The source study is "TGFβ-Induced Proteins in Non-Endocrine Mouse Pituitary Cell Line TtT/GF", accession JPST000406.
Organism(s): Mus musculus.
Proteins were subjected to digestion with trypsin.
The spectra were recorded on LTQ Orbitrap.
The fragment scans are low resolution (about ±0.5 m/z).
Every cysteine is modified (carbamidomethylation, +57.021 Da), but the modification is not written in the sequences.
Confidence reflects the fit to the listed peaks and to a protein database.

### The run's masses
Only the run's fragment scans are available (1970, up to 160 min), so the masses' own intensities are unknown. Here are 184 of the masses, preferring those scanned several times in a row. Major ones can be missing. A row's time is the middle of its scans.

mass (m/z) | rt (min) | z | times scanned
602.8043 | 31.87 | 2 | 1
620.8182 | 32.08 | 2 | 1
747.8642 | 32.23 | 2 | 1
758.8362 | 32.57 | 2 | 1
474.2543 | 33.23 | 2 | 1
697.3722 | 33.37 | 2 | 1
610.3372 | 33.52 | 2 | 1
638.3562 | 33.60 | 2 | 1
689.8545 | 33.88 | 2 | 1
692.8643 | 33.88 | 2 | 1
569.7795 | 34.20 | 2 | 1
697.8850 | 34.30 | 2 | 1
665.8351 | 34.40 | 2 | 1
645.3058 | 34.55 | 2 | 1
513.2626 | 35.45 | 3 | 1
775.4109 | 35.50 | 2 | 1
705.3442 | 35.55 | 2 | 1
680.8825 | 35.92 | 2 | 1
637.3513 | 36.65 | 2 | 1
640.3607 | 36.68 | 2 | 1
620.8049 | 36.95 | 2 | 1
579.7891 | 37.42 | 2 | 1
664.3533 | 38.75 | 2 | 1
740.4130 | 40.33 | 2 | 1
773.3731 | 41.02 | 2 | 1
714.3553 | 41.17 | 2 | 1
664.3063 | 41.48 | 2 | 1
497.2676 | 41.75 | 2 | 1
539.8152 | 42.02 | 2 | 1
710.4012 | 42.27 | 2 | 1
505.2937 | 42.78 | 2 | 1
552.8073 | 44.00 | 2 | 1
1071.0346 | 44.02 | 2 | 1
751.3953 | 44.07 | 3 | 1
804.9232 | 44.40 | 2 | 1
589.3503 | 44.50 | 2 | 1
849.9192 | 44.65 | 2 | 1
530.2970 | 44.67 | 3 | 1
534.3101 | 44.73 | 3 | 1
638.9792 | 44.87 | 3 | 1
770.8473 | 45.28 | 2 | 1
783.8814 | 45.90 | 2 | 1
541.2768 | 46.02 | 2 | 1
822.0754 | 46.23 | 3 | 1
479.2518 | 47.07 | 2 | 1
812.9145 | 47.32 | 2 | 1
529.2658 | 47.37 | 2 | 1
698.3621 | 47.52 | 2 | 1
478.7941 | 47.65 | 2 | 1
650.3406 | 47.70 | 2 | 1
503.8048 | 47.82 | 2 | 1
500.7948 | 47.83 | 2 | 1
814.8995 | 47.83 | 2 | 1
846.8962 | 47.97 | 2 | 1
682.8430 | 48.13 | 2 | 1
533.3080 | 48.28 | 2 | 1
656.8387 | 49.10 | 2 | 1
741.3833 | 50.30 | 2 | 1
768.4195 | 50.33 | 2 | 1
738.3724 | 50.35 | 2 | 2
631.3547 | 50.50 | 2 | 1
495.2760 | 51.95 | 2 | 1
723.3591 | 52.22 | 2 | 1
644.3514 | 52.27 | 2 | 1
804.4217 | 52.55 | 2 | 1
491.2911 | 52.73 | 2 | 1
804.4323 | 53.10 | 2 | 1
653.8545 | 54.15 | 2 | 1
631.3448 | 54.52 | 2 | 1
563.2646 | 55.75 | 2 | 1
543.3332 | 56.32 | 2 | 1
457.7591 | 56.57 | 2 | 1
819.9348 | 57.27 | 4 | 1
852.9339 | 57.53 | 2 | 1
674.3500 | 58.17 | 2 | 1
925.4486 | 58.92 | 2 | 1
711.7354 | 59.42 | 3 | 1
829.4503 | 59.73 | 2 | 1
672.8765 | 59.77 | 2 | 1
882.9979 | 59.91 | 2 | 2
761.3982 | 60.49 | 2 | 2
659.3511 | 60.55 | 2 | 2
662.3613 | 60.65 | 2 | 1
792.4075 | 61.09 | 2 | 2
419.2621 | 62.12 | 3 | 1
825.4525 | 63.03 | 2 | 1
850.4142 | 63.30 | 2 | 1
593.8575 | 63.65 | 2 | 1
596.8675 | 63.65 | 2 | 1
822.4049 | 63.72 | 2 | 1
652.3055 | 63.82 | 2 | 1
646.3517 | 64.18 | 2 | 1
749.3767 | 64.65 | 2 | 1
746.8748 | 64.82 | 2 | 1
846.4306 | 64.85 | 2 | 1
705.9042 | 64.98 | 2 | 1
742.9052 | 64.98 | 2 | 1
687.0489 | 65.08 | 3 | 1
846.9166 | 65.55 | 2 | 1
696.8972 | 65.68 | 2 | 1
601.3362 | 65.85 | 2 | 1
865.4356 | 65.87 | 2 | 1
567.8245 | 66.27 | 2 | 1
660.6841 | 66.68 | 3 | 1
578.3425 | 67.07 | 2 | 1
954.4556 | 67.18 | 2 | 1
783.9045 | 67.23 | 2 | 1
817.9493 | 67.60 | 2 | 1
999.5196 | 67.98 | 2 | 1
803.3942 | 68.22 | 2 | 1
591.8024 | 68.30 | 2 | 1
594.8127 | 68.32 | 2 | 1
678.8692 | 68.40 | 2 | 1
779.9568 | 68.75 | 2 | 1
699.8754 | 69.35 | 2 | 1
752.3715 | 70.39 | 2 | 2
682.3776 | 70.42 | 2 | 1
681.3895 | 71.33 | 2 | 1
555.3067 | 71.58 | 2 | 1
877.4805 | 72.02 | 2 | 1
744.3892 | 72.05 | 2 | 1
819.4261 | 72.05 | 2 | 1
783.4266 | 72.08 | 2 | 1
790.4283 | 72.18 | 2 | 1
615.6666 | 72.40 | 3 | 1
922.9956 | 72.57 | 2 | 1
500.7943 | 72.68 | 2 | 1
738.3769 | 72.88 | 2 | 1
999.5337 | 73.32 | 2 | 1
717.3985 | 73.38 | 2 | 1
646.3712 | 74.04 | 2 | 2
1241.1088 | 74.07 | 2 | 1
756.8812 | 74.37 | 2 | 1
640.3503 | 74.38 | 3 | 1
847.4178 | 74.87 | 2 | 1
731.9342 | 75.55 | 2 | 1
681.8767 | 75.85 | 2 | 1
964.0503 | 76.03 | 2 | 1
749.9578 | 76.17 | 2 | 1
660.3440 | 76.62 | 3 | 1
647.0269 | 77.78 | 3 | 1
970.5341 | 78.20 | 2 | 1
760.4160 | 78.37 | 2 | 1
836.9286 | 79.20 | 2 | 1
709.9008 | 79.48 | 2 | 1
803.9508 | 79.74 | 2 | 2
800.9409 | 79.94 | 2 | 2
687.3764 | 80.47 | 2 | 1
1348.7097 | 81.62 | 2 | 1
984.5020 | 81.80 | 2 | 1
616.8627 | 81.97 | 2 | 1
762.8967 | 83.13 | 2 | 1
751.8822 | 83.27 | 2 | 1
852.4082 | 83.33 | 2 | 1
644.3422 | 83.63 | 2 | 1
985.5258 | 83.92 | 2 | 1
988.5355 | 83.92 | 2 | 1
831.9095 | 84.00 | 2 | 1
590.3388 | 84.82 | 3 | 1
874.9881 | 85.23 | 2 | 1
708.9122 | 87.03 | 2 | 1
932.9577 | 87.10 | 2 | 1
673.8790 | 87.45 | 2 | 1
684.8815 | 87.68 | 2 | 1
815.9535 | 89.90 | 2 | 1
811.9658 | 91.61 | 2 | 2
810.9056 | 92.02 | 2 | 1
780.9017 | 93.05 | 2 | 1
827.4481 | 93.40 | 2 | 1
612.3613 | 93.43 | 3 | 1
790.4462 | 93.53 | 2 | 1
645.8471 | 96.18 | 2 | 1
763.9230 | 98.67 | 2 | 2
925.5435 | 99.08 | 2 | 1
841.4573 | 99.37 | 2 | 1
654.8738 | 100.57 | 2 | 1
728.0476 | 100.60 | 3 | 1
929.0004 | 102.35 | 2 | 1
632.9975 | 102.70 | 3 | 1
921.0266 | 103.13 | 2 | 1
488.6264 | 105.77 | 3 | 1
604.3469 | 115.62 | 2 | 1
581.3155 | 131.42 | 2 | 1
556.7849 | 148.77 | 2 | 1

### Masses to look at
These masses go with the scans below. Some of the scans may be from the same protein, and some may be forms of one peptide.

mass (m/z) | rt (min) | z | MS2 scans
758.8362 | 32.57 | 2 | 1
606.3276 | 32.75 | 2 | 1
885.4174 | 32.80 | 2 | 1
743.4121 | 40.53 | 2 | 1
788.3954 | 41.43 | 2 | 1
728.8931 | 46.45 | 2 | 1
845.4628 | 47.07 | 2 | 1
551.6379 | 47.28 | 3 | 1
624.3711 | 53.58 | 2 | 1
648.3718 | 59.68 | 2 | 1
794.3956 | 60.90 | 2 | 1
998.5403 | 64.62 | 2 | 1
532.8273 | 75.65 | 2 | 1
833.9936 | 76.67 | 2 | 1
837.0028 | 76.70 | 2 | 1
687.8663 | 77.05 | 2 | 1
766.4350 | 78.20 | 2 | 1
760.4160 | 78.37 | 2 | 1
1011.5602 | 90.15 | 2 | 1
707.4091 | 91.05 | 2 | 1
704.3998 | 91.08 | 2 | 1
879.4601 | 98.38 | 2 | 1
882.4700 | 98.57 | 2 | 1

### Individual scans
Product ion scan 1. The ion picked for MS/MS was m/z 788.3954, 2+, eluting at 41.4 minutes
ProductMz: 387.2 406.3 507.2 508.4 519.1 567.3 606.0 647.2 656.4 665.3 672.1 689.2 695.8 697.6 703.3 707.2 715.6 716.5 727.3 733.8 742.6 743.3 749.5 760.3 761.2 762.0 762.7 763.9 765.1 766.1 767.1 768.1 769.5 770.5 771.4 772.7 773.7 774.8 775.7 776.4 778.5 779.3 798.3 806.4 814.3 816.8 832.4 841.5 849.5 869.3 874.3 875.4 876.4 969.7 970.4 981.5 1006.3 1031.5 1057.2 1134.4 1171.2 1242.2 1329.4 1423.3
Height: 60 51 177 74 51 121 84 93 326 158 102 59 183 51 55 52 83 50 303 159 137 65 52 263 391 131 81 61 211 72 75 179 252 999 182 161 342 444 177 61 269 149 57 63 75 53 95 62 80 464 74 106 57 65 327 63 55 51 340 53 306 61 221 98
Sequence: VFSANSTAACTELAK[Label:13C(6)]
Confidence in the match: high, 99%
Source protein: Phosphoribosyl pyrophosphate synthase-associated protein 1 (Prpsap1, Q9D0M1)
Assigned peaks:
387.2: b4-H2O
519.1: b5
567.3: y5
606.0: b6
656.4: y13-H2O^2+
665.3: y13^2+
689.2: b7-H2O
707.2: b7
727.3: y6
760.3: b8-H2O
761.2: b8-NH3
762.0: b8-NH3 13C
778.5: b8
798.3: y7
832.4: b9-NH3
849.5: b9
869.3: y8
970.4: y9
1057.2: y10
1171.2: y11
1329.4: y13
1423.3: b14

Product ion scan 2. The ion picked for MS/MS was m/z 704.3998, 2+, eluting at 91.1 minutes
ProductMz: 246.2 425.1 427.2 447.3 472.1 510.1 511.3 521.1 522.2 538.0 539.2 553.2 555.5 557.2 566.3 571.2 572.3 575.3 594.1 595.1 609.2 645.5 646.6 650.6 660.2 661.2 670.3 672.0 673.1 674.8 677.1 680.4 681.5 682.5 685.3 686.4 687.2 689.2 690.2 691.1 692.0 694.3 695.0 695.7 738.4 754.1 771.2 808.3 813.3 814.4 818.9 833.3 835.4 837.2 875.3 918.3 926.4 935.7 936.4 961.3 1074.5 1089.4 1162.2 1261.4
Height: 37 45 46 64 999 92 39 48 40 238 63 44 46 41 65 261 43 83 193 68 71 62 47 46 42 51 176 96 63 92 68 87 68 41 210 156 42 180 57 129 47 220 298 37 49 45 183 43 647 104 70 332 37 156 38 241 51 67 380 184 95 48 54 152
Sequence: FSVLQYVVPEVK
Confidence in the match: high, 99%
Source protein: Eukaryotic translation initiation factor 3 subunit A (Eif3a, P23116)
Assigned peaks:
472.1: y4
538.0: y9^2+
553.2: y5-H2O
557.2: b5-H2O
571.2: y5
572.3: y5 13C
575.3: b5
670.3: y6
833.3: y7
837.2: b7
918.3: b8-H2O
936.4: b8
961.3: y8
1074.5: y9
1261.4: b11

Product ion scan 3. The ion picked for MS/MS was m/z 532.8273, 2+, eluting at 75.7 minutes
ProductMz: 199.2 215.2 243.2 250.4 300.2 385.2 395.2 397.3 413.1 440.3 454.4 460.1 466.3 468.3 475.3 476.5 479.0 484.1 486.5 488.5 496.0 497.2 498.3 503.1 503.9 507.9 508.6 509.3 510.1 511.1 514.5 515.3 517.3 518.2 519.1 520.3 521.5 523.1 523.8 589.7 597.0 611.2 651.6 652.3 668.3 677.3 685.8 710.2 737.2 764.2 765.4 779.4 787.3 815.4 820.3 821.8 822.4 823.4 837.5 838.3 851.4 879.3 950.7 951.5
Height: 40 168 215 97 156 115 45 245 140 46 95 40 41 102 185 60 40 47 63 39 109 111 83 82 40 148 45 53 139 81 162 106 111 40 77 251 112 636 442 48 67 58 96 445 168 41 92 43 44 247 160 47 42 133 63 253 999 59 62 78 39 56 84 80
Sequence: IEGLLAAFPK[Label:13C(6)]
Confidence in the match: high, 99%
Source protein: Coatomer subunit delta (Arcn1, Q5XJY5)
Assigned peaks:
215.2: a2
243.2: b2
300.2: b3
385.2: a4
395.2: b4-H2O
397.3: y3
413.1: b4
468.3: y4
652.3: y6
668.3: b7
815.4: b8
822.4: y8
823.4: y8 13C

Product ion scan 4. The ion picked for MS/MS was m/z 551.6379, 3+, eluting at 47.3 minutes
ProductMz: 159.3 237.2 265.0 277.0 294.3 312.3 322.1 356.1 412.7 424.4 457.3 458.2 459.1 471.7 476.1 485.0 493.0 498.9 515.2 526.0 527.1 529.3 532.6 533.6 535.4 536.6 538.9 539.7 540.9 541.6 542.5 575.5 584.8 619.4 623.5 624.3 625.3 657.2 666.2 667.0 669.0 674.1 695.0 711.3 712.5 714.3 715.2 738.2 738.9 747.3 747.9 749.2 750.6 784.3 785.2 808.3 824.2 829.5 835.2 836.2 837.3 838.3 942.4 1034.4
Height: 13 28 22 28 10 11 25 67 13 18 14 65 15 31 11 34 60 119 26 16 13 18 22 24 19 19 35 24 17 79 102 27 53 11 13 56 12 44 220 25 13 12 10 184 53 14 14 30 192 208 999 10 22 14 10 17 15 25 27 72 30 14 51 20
Sequence: SAYYK[Label:13C(6)]PLLSAEEAAK[Label:13C(6)]
Confidence in the match: high, 99%
Source protein: Staphylococcal nuclease domain-containing protein 1 (Snd1, Q78PY7)
Assigned peaks:
322.1: b3
356.1: y7^2+
471.7: b8^2+
485.0: b4
498.9: y13^3+
515.2: b9^2+
542.5: b10-NH3^2+
584.8: y11^2+
624.3: y6
625.3: y6 13C
666.2: y12^2+
711.3: y7
738.9: y13-H2O^2+
747.9: y13^2+
829.5: b7
942.4: b8

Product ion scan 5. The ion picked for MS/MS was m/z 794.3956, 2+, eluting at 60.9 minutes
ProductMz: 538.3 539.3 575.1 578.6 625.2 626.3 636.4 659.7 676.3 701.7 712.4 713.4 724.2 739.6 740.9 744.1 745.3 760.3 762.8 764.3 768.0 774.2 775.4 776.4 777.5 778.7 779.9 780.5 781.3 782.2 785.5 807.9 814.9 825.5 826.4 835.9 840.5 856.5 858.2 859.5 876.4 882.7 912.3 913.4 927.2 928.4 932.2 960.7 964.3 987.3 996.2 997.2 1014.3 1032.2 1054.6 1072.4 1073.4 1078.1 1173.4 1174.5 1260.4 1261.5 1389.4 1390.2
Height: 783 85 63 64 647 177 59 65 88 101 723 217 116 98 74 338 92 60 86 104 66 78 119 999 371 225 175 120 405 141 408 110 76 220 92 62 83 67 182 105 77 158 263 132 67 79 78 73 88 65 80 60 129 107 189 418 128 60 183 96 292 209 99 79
Sequence: TPESTCSLSSPFLR[Label:13C(6)]
Confidence in the match: high, 99%
Source protein: Proteasome assembly chaperone 1 (Psmg1, Q9JK23)
Assigned peaks:
538.3: y4
539.3: y4 13C
625.2: y5
626.3: y5 13C
676.3: b6
712.4: y6
713.4: y6 13C
744.1: y13^2+
785.5: p-H2O^2+
825.5: y7
826.4: y7 13C
858.2: b8-H2O
876.4: b8
912.3: y8
913.4: y8 13C
1032.2: b10-H2O
1072.4: y9
1073.4: y9 13C
1173.4: y10
1174.5: y10 13C
1260.4: y11
1261.5: y11 13C
1389.4: y12 or b13-H2O

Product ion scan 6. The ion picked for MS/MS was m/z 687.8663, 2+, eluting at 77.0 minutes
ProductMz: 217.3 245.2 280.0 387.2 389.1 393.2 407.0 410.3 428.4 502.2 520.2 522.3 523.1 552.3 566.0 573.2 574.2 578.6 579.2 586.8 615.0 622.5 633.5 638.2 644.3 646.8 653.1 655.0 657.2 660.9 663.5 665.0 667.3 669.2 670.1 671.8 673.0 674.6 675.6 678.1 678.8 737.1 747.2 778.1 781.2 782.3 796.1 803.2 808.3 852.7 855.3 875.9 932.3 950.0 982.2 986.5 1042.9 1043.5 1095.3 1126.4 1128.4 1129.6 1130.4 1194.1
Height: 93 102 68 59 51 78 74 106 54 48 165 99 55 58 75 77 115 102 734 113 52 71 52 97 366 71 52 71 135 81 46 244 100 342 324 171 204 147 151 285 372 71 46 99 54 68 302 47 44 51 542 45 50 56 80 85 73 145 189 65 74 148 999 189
Sequence: MISGMYLGEIVR[Label:13C(6)]
Confidence in the match: high, 99%
Source protein: Hexokinase-1 (Hk1, P17710) (or a close relative)
Assigned peaks:
245.2: b2
280.0: y2
389.1: b4
393.2: y3
502.2: b5-H2O
520.2: b5
522.3: y4
579.2: y5
655.0: a6
665.0: b6-H2O
678.8: p-H2O^2+
778.1: b7-H2O
796.1: b7
855.3: y7
982.2: b9
986.5: y8
1043.5: y9
1095.3: b10
1130.4: y10

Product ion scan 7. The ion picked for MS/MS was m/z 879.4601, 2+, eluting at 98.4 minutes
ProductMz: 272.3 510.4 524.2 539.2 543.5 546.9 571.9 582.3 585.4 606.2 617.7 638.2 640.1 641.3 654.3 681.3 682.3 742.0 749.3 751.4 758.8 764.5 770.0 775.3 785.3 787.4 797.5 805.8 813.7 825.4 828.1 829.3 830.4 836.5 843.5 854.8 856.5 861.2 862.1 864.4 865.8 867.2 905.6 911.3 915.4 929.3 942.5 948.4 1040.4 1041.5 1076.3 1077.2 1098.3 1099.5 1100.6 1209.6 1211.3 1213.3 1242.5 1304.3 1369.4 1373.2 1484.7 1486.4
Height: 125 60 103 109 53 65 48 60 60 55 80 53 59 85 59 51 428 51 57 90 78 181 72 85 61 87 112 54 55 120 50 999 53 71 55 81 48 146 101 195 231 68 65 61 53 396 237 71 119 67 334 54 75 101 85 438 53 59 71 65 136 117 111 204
Sequence: LCDCPGLIFPSLLPR
Confidence in the match: high, 99%
Source protein: Guanine nucleotide-binding protein-like 1 (Gnl1, P36916)
Assigned peaks:
272.3: y2
585.4: y5
682.3: y6
829.3: y7
830.4: y7 13C
911.3: b8-H2O
929.3: b8
942.5: y8
1076.3: b9
1077.2: b9 13C
1209.6: y11
1242.5: b11-H2O
1369.4: y12
1484.7: y13

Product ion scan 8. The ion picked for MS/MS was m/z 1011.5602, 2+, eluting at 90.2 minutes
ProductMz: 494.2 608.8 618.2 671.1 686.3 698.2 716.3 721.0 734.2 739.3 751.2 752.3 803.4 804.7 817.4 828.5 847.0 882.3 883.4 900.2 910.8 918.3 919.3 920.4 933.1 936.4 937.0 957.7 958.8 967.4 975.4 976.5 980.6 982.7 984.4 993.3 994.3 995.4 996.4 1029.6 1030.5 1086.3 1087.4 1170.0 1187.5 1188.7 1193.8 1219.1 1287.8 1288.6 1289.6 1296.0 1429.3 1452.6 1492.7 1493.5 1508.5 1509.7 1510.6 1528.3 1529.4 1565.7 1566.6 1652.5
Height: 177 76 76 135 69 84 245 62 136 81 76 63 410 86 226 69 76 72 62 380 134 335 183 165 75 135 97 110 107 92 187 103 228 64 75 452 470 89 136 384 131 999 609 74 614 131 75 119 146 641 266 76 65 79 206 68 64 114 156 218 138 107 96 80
Sequence: ALGGASGGYTTGPEPLVSLLR[Label:13C(6)]
Confidence in the match: fairly high, 90%
Source protein: 2-amino-3-ketobutyrate coenzyme A ligase, mitochondrial (Gcat, O88986)
Assigned peaks:
494.2: y4
716.3: b9-H2O
734.2: b9
803.4: y7
918.3: b11-H2O
919.3: b11-H2O 13C
936.4: b11
975.4: b12-H2O
976.5: b12-H2O 13C
993.3: b12
1029.6: y9
1030.5: y9 13C
1187.5: y11
1188.7: y11 13C
1288.6: y12
1289.6: y12 13C
1510.6: b17-H2O
1565.7: y15
1566.6: y15 13C

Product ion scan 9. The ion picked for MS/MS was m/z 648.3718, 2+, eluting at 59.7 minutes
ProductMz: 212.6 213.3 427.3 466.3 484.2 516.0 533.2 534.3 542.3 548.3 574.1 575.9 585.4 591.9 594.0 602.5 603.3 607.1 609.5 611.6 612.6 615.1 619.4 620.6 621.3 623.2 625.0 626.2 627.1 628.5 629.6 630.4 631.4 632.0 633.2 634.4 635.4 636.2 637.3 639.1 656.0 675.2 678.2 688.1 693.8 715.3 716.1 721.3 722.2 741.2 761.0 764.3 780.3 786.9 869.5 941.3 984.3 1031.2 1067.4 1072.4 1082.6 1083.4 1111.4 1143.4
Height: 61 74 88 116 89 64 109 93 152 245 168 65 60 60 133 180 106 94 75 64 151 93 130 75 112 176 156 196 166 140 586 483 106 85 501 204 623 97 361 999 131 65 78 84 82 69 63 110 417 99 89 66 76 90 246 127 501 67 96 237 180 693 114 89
Sequence: VIVDFSSPNIAK[Label:13C(6)]
Confidence in the match: high, 99%
Source protein: Arginine--tRNA ligase, cytoplasmic (Rars1, Q9D0I9)
Assigned peaks:
427.3: b4
542.3: y10^2+
548.3: y5
574.1: b5
635.4: y6
636.2: y6 13C
639.1: p-H2O^2+
722.2: y7
869.5: y8
941.3: b9-H2O
984.3: y9
1072.4: b10
1083.4: y10
1143.4: b11

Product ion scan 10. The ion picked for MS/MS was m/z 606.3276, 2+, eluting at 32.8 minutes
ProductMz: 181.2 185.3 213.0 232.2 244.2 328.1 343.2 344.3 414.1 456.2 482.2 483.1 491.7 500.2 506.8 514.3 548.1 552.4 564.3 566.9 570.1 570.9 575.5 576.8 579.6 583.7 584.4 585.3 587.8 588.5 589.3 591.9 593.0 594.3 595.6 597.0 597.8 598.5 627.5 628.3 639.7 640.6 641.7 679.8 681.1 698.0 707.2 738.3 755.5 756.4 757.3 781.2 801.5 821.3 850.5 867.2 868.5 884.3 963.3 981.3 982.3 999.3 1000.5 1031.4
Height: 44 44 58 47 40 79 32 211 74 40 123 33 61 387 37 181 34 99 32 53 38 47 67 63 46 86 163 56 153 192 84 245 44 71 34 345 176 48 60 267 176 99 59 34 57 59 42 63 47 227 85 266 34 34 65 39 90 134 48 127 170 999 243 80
Sequence: VIDQQNGLYR[Label:13C(6)]
Confidence in the match: high, 99%
Source protein: Replication protein A 70 kDa DNA-binding subunit (Rpa1, Q8VEE4)
Assigned peaks:
181.2: y1
213.0: b2
328.1: b3
344.3: y2
456.2: b4
500.2: y8^2+
514.3: y4
584.4: b5
585.3: b5 13C
597.0: p-H2O^2+
628.3: y5
755.5: b7
756.4: y6
757.3: y6 13C
850.5: b8-H2O
868.5: b8
884.3: y7
999.3: y8
1031.4: b9

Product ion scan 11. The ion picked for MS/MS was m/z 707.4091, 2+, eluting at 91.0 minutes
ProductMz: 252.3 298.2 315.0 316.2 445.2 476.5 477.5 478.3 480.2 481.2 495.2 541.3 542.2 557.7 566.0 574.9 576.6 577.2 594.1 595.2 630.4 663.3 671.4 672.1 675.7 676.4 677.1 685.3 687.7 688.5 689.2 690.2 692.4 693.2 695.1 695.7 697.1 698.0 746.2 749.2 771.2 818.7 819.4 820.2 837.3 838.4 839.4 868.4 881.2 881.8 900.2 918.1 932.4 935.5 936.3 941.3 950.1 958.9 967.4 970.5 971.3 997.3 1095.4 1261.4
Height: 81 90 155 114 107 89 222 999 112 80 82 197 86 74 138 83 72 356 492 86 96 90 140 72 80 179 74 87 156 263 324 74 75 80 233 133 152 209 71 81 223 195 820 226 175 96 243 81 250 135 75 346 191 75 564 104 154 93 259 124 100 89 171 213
Against scan 2, this peptide measures about 6.02 Da heavier. Recurring here: that scan's b7, b8 and b11. Shifted by that mass: that scan's y4 to 478.3, y5 to 577.2, y6 to 676.4, y7 to 839.4, y8 to 967.4.
Sequence: FSVLQYVVPEVK[Label:13C(6)]
Confidence in the match: high, 99%
Source protein: Eukaryotic translation initiation factor 3 subunit A (Eif3a, P23116)
Assigned peaks:
478.3: y4
577.2: y5
676.4: y6
819.4: b7-H2O
820.2: b7-H2O 13C
837.3: b7
838.4: b7 13C
839.4: y7
936.3: b8
967.4: y8
1261.4: b11

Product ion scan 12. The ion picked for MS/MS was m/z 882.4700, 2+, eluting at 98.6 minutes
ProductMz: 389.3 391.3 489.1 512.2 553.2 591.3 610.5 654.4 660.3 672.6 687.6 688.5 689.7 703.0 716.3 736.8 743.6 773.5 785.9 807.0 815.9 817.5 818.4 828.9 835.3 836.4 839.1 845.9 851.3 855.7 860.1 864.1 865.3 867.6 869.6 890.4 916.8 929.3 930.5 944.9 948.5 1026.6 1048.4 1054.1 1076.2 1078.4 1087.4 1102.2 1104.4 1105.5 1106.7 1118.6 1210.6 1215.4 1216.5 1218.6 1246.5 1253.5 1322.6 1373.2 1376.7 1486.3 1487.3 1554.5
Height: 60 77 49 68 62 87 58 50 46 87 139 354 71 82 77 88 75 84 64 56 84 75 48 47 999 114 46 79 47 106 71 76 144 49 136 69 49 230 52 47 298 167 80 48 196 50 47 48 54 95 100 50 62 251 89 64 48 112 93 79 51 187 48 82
Relative to scan 7, the neutral mass is about 6.02 Da heavier. The peaks in common include scan 7's b8 and b9. Moved by the same mass: scan 7's y5 to 591.3, y7 to 835.3, y8 to 948.5, y11 to 1215.4.
Sequence: LCDCPGLIFPSLLPR[Label:13C(6)]
Confidence in the match: high, 99%
Source protein: Guanine nucleotide-binding protein-like 1 (Gnl1, P36916)
Assigned peaks:
591.3: y5
688.5: y12^2+ or y6
703.0: b6
736.8: y13-H2O^2+
815.9: b7
835.3: y7
836.4: y7 13C
929.3: b8
948.5: y8
1076.2: b9
1118.6: y10
1215.4: y11
1216.5: y11 13C
1486.3: b13
1487.3: b13 13C

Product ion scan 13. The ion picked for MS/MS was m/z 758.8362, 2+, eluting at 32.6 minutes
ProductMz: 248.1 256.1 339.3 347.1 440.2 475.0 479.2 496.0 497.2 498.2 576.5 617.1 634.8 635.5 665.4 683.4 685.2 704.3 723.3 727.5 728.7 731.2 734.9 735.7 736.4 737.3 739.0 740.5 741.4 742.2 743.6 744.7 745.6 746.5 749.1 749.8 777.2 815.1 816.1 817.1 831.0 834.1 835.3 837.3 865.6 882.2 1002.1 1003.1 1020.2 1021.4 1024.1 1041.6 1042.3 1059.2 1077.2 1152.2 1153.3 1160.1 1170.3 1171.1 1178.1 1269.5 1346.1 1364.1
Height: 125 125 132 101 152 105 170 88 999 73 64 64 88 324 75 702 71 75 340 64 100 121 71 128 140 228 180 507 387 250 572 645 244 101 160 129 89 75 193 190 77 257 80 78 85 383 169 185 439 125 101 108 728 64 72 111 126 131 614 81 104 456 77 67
Sequence: SCVQCQAWGTGEK[Label:13C(6)]
Confidence in the match: high, 99%
Source protein: Integrin beta-4 (Itgb4, A2A863)
Assigned peaks:
248.1: b2
339.3: y3
347.1: b3
440.2: y4
475.0: b4
479.2: y5-H2O
497.2: y5
498.2: y5 13C
617.1: b5-H2O
635.5: y11^2+
665.4: y6-H2O
683.4: y6
737.3: y7-NH3
749.8: p-H2O^2+
816.1: b7-H2O
834.1: b7
835.3: b7 13C
882.2: y8
1002.1: b8-H2O
1003.1: b8-NH3
1020.2: b8
1021.4: b8 13C
1042.3: y9
1059.2: b9-H2O
1077.2: b9
1153.3: y10-NH3
1170.3: y10
1171.1: y10 13C
1269.5: y11

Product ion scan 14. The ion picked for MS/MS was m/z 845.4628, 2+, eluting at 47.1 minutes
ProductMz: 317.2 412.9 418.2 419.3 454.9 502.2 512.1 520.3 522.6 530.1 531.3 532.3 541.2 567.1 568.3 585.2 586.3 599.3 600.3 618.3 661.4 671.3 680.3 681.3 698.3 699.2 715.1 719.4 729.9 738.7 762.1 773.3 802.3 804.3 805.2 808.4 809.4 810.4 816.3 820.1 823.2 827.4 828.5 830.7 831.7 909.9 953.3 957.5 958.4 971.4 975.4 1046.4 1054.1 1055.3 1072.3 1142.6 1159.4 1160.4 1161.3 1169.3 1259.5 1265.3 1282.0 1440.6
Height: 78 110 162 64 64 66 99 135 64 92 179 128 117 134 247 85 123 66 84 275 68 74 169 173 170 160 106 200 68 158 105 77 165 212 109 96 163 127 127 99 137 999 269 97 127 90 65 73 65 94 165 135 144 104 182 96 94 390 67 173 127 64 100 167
Sequence: SETLVNAQQTPLGTPK[Label:13C(6)]
Confidence in the match: high, 99%
Source protein: Paralemmin-1 (Palm, Q9Z0P4)
Assigned peaks:
412.9: b4-H2O
502.2: a5
512.1: b5-H2O
530.1: b5
618.3: y6
698.3: b7-NH3
715.1: b7
719.4: y7
953.3: b9-H2O
957.5: y9-H2O
971.4: b9
975.4: y9
1046.4: y10
1072.3: b10
1142.6: y11-H2O
1160.4: y11
1161.3: y11 13C
1169.3: b11
1259.5: y12
1440.6: b14

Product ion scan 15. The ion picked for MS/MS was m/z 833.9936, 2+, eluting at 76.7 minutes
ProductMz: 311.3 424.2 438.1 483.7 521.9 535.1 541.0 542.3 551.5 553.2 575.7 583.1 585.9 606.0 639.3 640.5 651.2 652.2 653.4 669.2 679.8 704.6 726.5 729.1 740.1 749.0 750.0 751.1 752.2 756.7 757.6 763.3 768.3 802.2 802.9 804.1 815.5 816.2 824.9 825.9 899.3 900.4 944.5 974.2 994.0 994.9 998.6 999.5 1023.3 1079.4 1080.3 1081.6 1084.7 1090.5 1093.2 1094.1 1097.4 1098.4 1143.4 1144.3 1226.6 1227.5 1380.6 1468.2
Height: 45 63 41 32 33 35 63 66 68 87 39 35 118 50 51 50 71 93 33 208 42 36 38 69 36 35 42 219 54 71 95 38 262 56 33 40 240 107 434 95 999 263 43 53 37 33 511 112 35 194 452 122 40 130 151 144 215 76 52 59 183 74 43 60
Sequence: QAQIEVVPSASALIIK
Confidence in the match: fairly high, 90%
Source protein: Large ribosomal subunit protein uL11 (Rpl12, P35979)
Assigned peaks:
424.2: b4-NH3
542.3: a5
553.2: b5-NH3
651.2: b6-H2O
652.2: b6-NH3
669.2: b6
751.1: b7-NH3
752.2: b7-NH3 13C
768.3: b7
802.2: y8
824.9: p-H2O^2+
899.3: y9
900.4: y9 13C
998.6: y10
999.5: y10 13C
1023.3: b10
1079.4: y11-H2O
1097.4: y11
1098.4: y11 13C
1226.6: y12
1227.5: y12 13C

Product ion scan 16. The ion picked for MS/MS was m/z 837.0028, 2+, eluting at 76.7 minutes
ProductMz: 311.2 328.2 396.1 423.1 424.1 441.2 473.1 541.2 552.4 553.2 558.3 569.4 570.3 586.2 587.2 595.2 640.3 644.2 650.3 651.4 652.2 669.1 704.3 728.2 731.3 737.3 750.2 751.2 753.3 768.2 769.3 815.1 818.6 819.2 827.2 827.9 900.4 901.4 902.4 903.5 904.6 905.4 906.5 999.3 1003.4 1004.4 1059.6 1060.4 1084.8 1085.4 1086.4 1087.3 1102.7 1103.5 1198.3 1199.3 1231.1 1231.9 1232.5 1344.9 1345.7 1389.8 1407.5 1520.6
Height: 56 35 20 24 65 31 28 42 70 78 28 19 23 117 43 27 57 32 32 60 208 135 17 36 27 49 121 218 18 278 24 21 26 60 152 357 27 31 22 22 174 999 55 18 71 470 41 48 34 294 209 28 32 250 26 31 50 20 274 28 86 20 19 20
Relative to scan 15, this peptide measures about 6.02 Da heavier. The peaks in common include scan 15's b6 and b7. Shifted by that mass: scan 15's y9 to 905.4, y10 to 1004.4, y11 to 1103.5, y12 to 1232.5.
Sequence: QAQIEVVPSASALIIK[Label:13C(6)]
Confidence in the match: high, 99%
Source protein: Large ribosomal subunit protein uL11 (Rpl12, P35979)
Assigned peaks:
423.1: b4-H2O
424.1: b4-NH3
552.4: y11^2+
650.3: y6
652.2: b6-NH3
669.1: b6
704.3: y7-NH3
737.3: y14^2+
750.2: b7-H2O
751.2: b7-NH3
768.2: b7
769.3: b7 13C
827.9: p-H2O^2+
905.4: y9
906.5: y9 13C
1004.4: y10
1103.5: y11
1232.5: y12
1345.7: y13
1520.6: b15

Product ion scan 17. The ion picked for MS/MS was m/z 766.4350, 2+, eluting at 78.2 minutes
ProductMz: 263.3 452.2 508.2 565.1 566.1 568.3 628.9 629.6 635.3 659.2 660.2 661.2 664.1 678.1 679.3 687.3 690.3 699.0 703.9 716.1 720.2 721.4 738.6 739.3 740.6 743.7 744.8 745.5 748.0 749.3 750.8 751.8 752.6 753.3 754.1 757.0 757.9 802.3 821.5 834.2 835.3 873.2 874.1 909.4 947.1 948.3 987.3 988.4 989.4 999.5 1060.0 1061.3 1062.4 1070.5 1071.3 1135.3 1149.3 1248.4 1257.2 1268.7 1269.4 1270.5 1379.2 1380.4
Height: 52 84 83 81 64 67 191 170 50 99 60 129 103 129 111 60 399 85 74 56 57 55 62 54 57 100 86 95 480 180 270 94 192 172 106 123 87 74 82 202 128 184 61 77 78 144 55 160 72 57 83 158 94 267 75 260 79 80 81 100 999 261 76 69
Sequence: K[Label:13C(6)]QPALDVLYDVMK[Label:13C(6)]
Confidence in the match: high, 99%
Source protein: Eukaryotic translation initiation factor 3 subunit A (Eif3a, P23116)
Assigned peaks:
263.3: b2
635.3: y11^2+
659.2: b6
661.2: y5
690.3: b12^2+ or y12-H2O^2+
873.2: y7
874.1: y7 13C
988.4: y8
989.4: y8 13C
1149.3: b10
1248.4: b11
1269.4: y11
1270.5: y11 13C

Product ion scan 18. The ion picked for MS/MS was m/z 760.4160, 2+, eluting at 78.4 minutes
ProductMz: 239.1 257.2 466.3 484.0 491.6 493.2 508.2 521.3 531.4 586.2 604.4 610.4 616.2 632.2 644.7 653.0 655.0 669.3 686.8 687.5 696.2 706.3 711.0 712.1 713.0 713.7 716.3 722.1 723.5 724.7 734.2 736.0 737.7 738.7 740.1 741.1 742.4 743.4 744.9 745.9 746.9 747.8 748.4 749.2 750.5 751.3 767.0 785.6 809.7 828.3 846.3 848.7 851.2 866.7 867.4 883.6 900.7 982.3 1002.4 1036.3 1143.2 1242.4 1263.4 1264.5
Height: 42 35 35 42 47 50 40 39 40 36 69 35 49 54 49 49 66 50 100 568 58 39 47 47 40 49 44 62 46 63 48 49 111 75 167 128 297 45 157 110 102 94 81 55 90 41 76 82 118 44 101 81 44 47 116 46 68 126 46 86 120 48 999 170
Sequence: KQPALDVLYDVMK
Confidence in the match: high, 99%
Source protein: Eukaryotic translation initiation factor 3 subunit A (Eif3a, P23116)
Assigned peaks:
239.1: b2-H2O
491.6: y8^2+
521.3: b5-NH3
632.2: y11^2+
653.0: b6
655.0: y5
687.5: b12^2+ or y12-H2O^2+
696.2: y12^2+
734.2: b7-H2O
867.4: y7
982.3: y8
1143.2: b10
1242.4: b11
1263.4: y11
1264.5: y11 13C

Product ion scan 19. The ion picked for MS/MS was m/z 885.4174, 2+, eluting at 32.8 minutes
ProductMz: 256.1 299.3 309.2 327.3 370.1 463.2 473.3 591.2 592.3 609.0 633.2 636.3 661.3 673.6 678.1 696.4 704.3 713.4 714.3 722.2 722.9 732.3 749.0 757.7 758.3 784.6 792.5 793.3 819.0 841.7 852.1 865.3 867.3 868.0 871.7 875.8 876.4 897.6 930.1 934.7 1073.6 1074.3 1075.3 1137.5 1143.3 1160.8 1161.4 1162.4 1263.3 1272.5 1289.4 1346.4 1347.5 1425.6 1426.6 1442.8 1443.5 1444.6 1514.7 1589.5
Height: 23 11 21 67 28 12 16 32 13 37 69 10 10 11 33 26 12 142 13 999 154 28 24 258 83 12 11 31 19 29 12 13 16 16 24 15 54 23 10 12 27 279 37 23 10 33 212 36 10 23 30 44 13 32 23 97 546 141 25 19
Sequence: SPAAPGQSPTGSVCYER[Label:13C(6)]
Confidence in the match: high, 99%
Source protein: Cold shock domain-containing protein E1 (Csde1, Q91W50)
Assigned peaks:
256.1: b3
309.2: b4-H2O
327.3: b4
591.2: b7-H2O
609.0: b7
633.2: y4
678.1: b8-H2O
696.4: b8
713.4: y13-H2O^2+
722.2: y13^2+
732.3: y5
749.0: y14-H2O^2+
757.7: y14^2+
793.3: b9
841.7: y16^2+
1074.3: y9
1075.3: y9 13C
1137.5: b13
1161.4: y10
1162.4: y10 13C
1272.5: y11-NH3
1289.4: y11
1346.4: y12
1347.5: y12 13C
1425.6: y13-H2O
1443.5: y13
1444.6: y13 13C
1514.7: y14

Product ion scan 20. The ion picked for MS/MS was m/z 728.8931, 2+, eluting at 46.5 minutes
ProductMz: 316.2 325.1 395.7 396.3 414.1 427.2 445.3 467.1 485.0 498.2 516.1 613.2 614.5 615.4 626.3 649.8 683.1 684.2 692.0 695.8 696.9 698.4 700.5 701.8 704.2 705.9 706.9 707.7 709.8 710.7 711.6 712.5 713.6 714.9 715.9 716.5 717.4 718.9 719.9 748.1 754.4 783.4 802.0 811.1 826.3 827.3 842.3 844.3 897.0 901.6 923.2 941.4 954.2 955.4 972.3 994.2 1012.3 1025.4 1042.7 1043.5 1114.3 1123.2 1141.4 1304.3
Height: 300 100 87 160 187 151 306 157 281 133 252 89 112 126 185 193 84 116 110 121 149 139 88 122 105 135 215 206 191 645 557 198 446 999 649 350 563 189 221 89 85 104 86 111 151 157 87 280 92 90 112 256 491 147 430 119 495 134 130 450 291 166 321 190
Sequence: SALAAAQTQVAEYK[Label:13C(6)]
Confidence in the match: high, 99%
Source protein: Golgi integral membrane protein 4 (Golim4, D3YVW2)
Assigned peaks:
316.2: y2
325.1: b4-H2O
414.1: b5
445.3: y3
467.1: b6-H2O
485.0: b6
516.1: y4
613.2: b7
615.4: y5
649.8: y12^2+
719.9: p-H2O^2+
826.3: y7-H2O
827.3: y7-NH3
842.3: b9
844.3: y7
923.2: b10-H2O
941.4: b10
972.3: y8
994.2: b11-H2O
1012.3: b11
1025.4: y9-H2O
1043.5: y9
1114.3: y10
1141.4: b12

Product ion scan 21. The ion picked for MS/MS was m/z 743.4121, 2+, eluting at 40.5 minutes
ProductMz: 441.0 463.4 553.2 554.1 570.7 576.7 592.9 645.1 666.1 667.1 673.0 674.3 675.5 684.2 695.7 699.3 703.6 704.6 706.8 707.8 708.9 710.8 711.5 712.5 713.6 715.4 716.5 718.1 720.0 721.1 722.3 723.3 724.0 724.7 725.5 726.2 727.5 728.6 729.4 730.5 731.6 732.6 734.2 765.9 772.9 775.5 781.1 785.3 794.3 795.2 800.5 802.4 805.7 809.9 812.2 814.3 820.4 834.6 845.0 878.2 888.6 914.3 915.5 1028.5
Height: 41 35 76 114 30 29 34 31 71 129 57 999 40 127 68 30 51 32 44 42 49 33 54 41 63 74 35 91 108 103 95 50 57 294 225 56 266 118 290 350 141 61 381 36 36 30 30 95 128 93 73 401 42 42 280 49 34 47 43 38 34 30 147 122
Sequence: QTEVLLQPNPNAR[Label:13C(6)]
Confidence in the match: fairly high, 85%
Source protein: Endophilin-B1 (Sh3glb1, Q9JK48)
Assigned peaks:
553.2: b5-H2O
554.1: b5-NH3
674.3: y6
675.5: y6 13C
684.2: b6
734.2: p-H2O^2+
785.3: y7-NH3
794.3: b7-H2O
802.4: y7
915.5: y8
1028.5: y9

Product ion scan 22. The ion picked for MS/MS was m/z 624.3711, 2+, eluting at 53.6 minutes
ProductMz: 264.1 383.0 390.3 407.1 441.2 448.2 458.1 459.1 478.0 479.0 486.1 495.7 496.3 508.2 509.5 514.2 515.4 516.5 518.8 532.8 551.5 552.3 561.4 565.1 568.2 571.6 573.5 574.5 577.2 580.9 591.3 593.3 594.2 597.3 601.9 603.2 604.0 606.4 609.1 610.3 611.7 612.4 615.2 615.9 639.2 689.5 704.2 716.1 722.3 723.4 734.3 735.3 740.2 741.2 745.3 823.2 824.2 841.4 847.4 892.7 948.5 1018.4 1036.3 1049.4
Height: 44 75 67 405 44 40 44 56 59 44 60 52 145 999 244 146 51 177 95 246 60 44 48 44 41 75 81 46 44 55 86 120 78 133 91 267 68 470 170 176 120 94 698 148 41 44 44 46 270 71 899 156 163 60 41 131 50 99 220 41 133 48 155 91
Sequence: TPTTILLTPER[Label:13C(6)]
Confidence in the match: high, 99%
Source protein: Heat shock 70 kDa protein 12A (Hspa12a, Q8K0U4)
Assigned peaks:
407.1: y3
508.2: y4
514.2: b5
615.2: p-H2O^2+
722.3: b7-H2O
723.4: b7-H2O 13C
734.3: y6
735.3: y6 13C
841.4: b8
847.4: y7
948.5: y8

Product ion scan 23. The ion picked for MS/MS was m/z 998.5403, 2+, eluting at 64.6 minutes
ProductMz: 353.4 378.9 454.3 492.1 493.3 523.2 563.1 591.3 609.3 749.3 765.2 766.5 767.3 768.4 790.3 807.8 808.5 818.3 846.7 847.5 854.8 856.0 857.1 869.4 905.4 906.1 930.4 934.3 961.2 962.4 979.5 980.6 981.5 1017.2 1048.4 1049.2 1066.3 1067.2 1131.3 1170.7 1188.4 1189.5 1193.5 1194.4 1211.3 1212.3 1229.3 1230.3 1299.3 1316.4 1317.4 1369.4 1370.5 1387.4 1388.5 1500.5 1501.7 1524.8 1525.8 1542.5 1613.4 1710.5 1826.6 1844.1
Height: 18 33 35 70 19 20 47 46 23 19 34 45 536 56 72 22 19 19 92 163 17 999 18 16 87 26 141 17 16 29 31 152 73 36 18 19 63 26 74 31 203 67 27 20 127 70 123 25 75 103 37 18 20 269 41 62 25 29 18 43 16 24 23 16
Sequence: VSVPLIAQGNSYPSETTVK[Label:13C(6)]
Confidence in the match: high, 99%
Source protein: Laminin subunit gamma-1 (Lamc1, P02468)
Assigned peaks:
591.3: b6-H2O
609.3: b6
767.3: y7
768.4: y7 13C
790.3: b8-H2O
846.7: y16-H2O^2+
856.0: y16^2+
905.4: y17^2+
930.4: y8
962.4: b10-NH3
979.5: b10
1017.2: y9
1048.4: b11-H2O
1066.3: b11
1067.2: b11 13C
1131.3: y10
1188.4: y11
1189.5: y11 13C
1211.3: b12-H2O
1212.3: b12-H2O 13C
1229.3: b12
1230.3: b12 13C
1299.3: y12-NH3
1316.4: y12
1317.4: y12 13C
1370.5: y13-NH3
1387.4: y13
1388.5: y13 13C
1500.5: y14
1542.5: b15
1826.6: b18-NH3

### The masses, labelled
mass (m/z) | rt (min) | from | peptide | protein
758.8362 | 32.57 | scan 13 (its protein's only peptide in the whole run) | SCVQCQAWGTGEK[Label:13C(6)] | Itgb4 (rests on one peptide)
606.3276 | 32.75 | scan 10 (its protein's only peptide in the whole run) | VIDQQNGLYR[Label:13C(6)] | Rpa1 (rests on one peptide)
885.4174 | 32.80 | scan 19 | SPAAPGQSPTGSVCYER[Label:13C(6)] | Csde1
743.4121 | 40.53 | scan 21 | QTEVLLQPNPNAR[Label:13C(6)] | Sh3glb1
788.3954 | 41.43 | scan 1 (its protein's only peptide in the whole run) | VFSANSTAACTELAK[Label:13C(6)] | Prpsap1 (rests on one peptide)
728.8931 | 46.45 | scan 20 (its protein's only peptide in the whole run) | SALAAAQTQVAEYK[Label:13C(6)] | Golim4 (rests on one peptide)
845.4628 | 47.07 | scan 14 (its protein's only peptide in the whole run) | SETLVNAQQTPLGTPK[Label:13C(6)] | Palm (rests on one peptide)
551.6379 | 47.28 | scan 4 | SAYYK[Label:13C(6)]PLLSAEEAAK[Label:13C(6)] | Snd1
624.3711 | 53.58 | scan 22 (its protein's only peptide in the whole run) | TPTTILLTPER[Label:13C(6)] | Hspa12a (rests on one peptide)
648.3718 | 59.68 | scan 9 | VIVDFSSPNIAK[Label:13C(6)] | Rars1
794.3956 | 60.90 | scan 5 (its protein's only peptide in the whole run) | TPESTCSLSSPFLR[Label:13C(6)] | Psmg1 (rests on one peptide)
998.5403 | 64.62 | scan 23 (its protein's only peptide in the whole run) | VSVPLIAQGNSYPSETTVK[Label:13C(6)] | Lamc1 (rests on one peptide)
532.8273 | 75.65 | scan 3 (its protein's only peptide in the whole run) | IEGLLAAFPK[Label:13C(6)] | Arcn1 (rests on one peptide)
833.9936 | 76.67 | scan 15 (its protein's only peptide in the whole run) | QAQIEVVPSASALIIK | Rpl12 (rests on one peptide)
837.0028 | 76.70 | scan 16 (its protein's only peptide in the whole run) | QAQIEVVPSASALIIK[Label:13C(6)] | Rpl12 (rests on one peptide)
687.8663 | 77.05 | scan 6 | MISGMYLGEIVR[Label:13C(6)] | Hk1 (or a close relative)
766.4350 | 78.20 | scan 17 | K[Label:13C(6)]QPALDVLYDVMK[Label:13C(6)] | Eif3a
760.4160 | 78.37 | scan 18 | KQPALDVLYDVMK | Eif3a
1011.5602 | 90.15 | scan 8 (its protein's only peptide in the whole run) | ALGGASGGYTTGPEPLVSLLR[Label:13C(6)] | Gcat (rests on one peptide)
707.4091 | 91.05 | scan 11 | FSVLQYVVPEVK[Label:13C(6)] | Eif3a
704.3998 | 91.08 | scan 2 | FSVLQYVVPEVK | Eif3a
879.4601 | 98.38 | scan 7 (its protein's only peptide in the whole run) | LCDCPGLIFPSLLPR | Gnl1 (rests on one peptide)
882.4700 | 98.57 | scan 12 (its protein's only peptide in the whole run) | LCDCPGLIFPSLLPR[Label:13C(6)] | Gnl1 (rests on one peptide)

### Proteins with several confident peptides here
- Scans 2, 11, 17 and 18: 2 peptides of Eukaryotic translation initiation factor 3 subunit A (Eif3a, P23116). These scans cover residues 24-36 and 377-388 of its 1344 residues.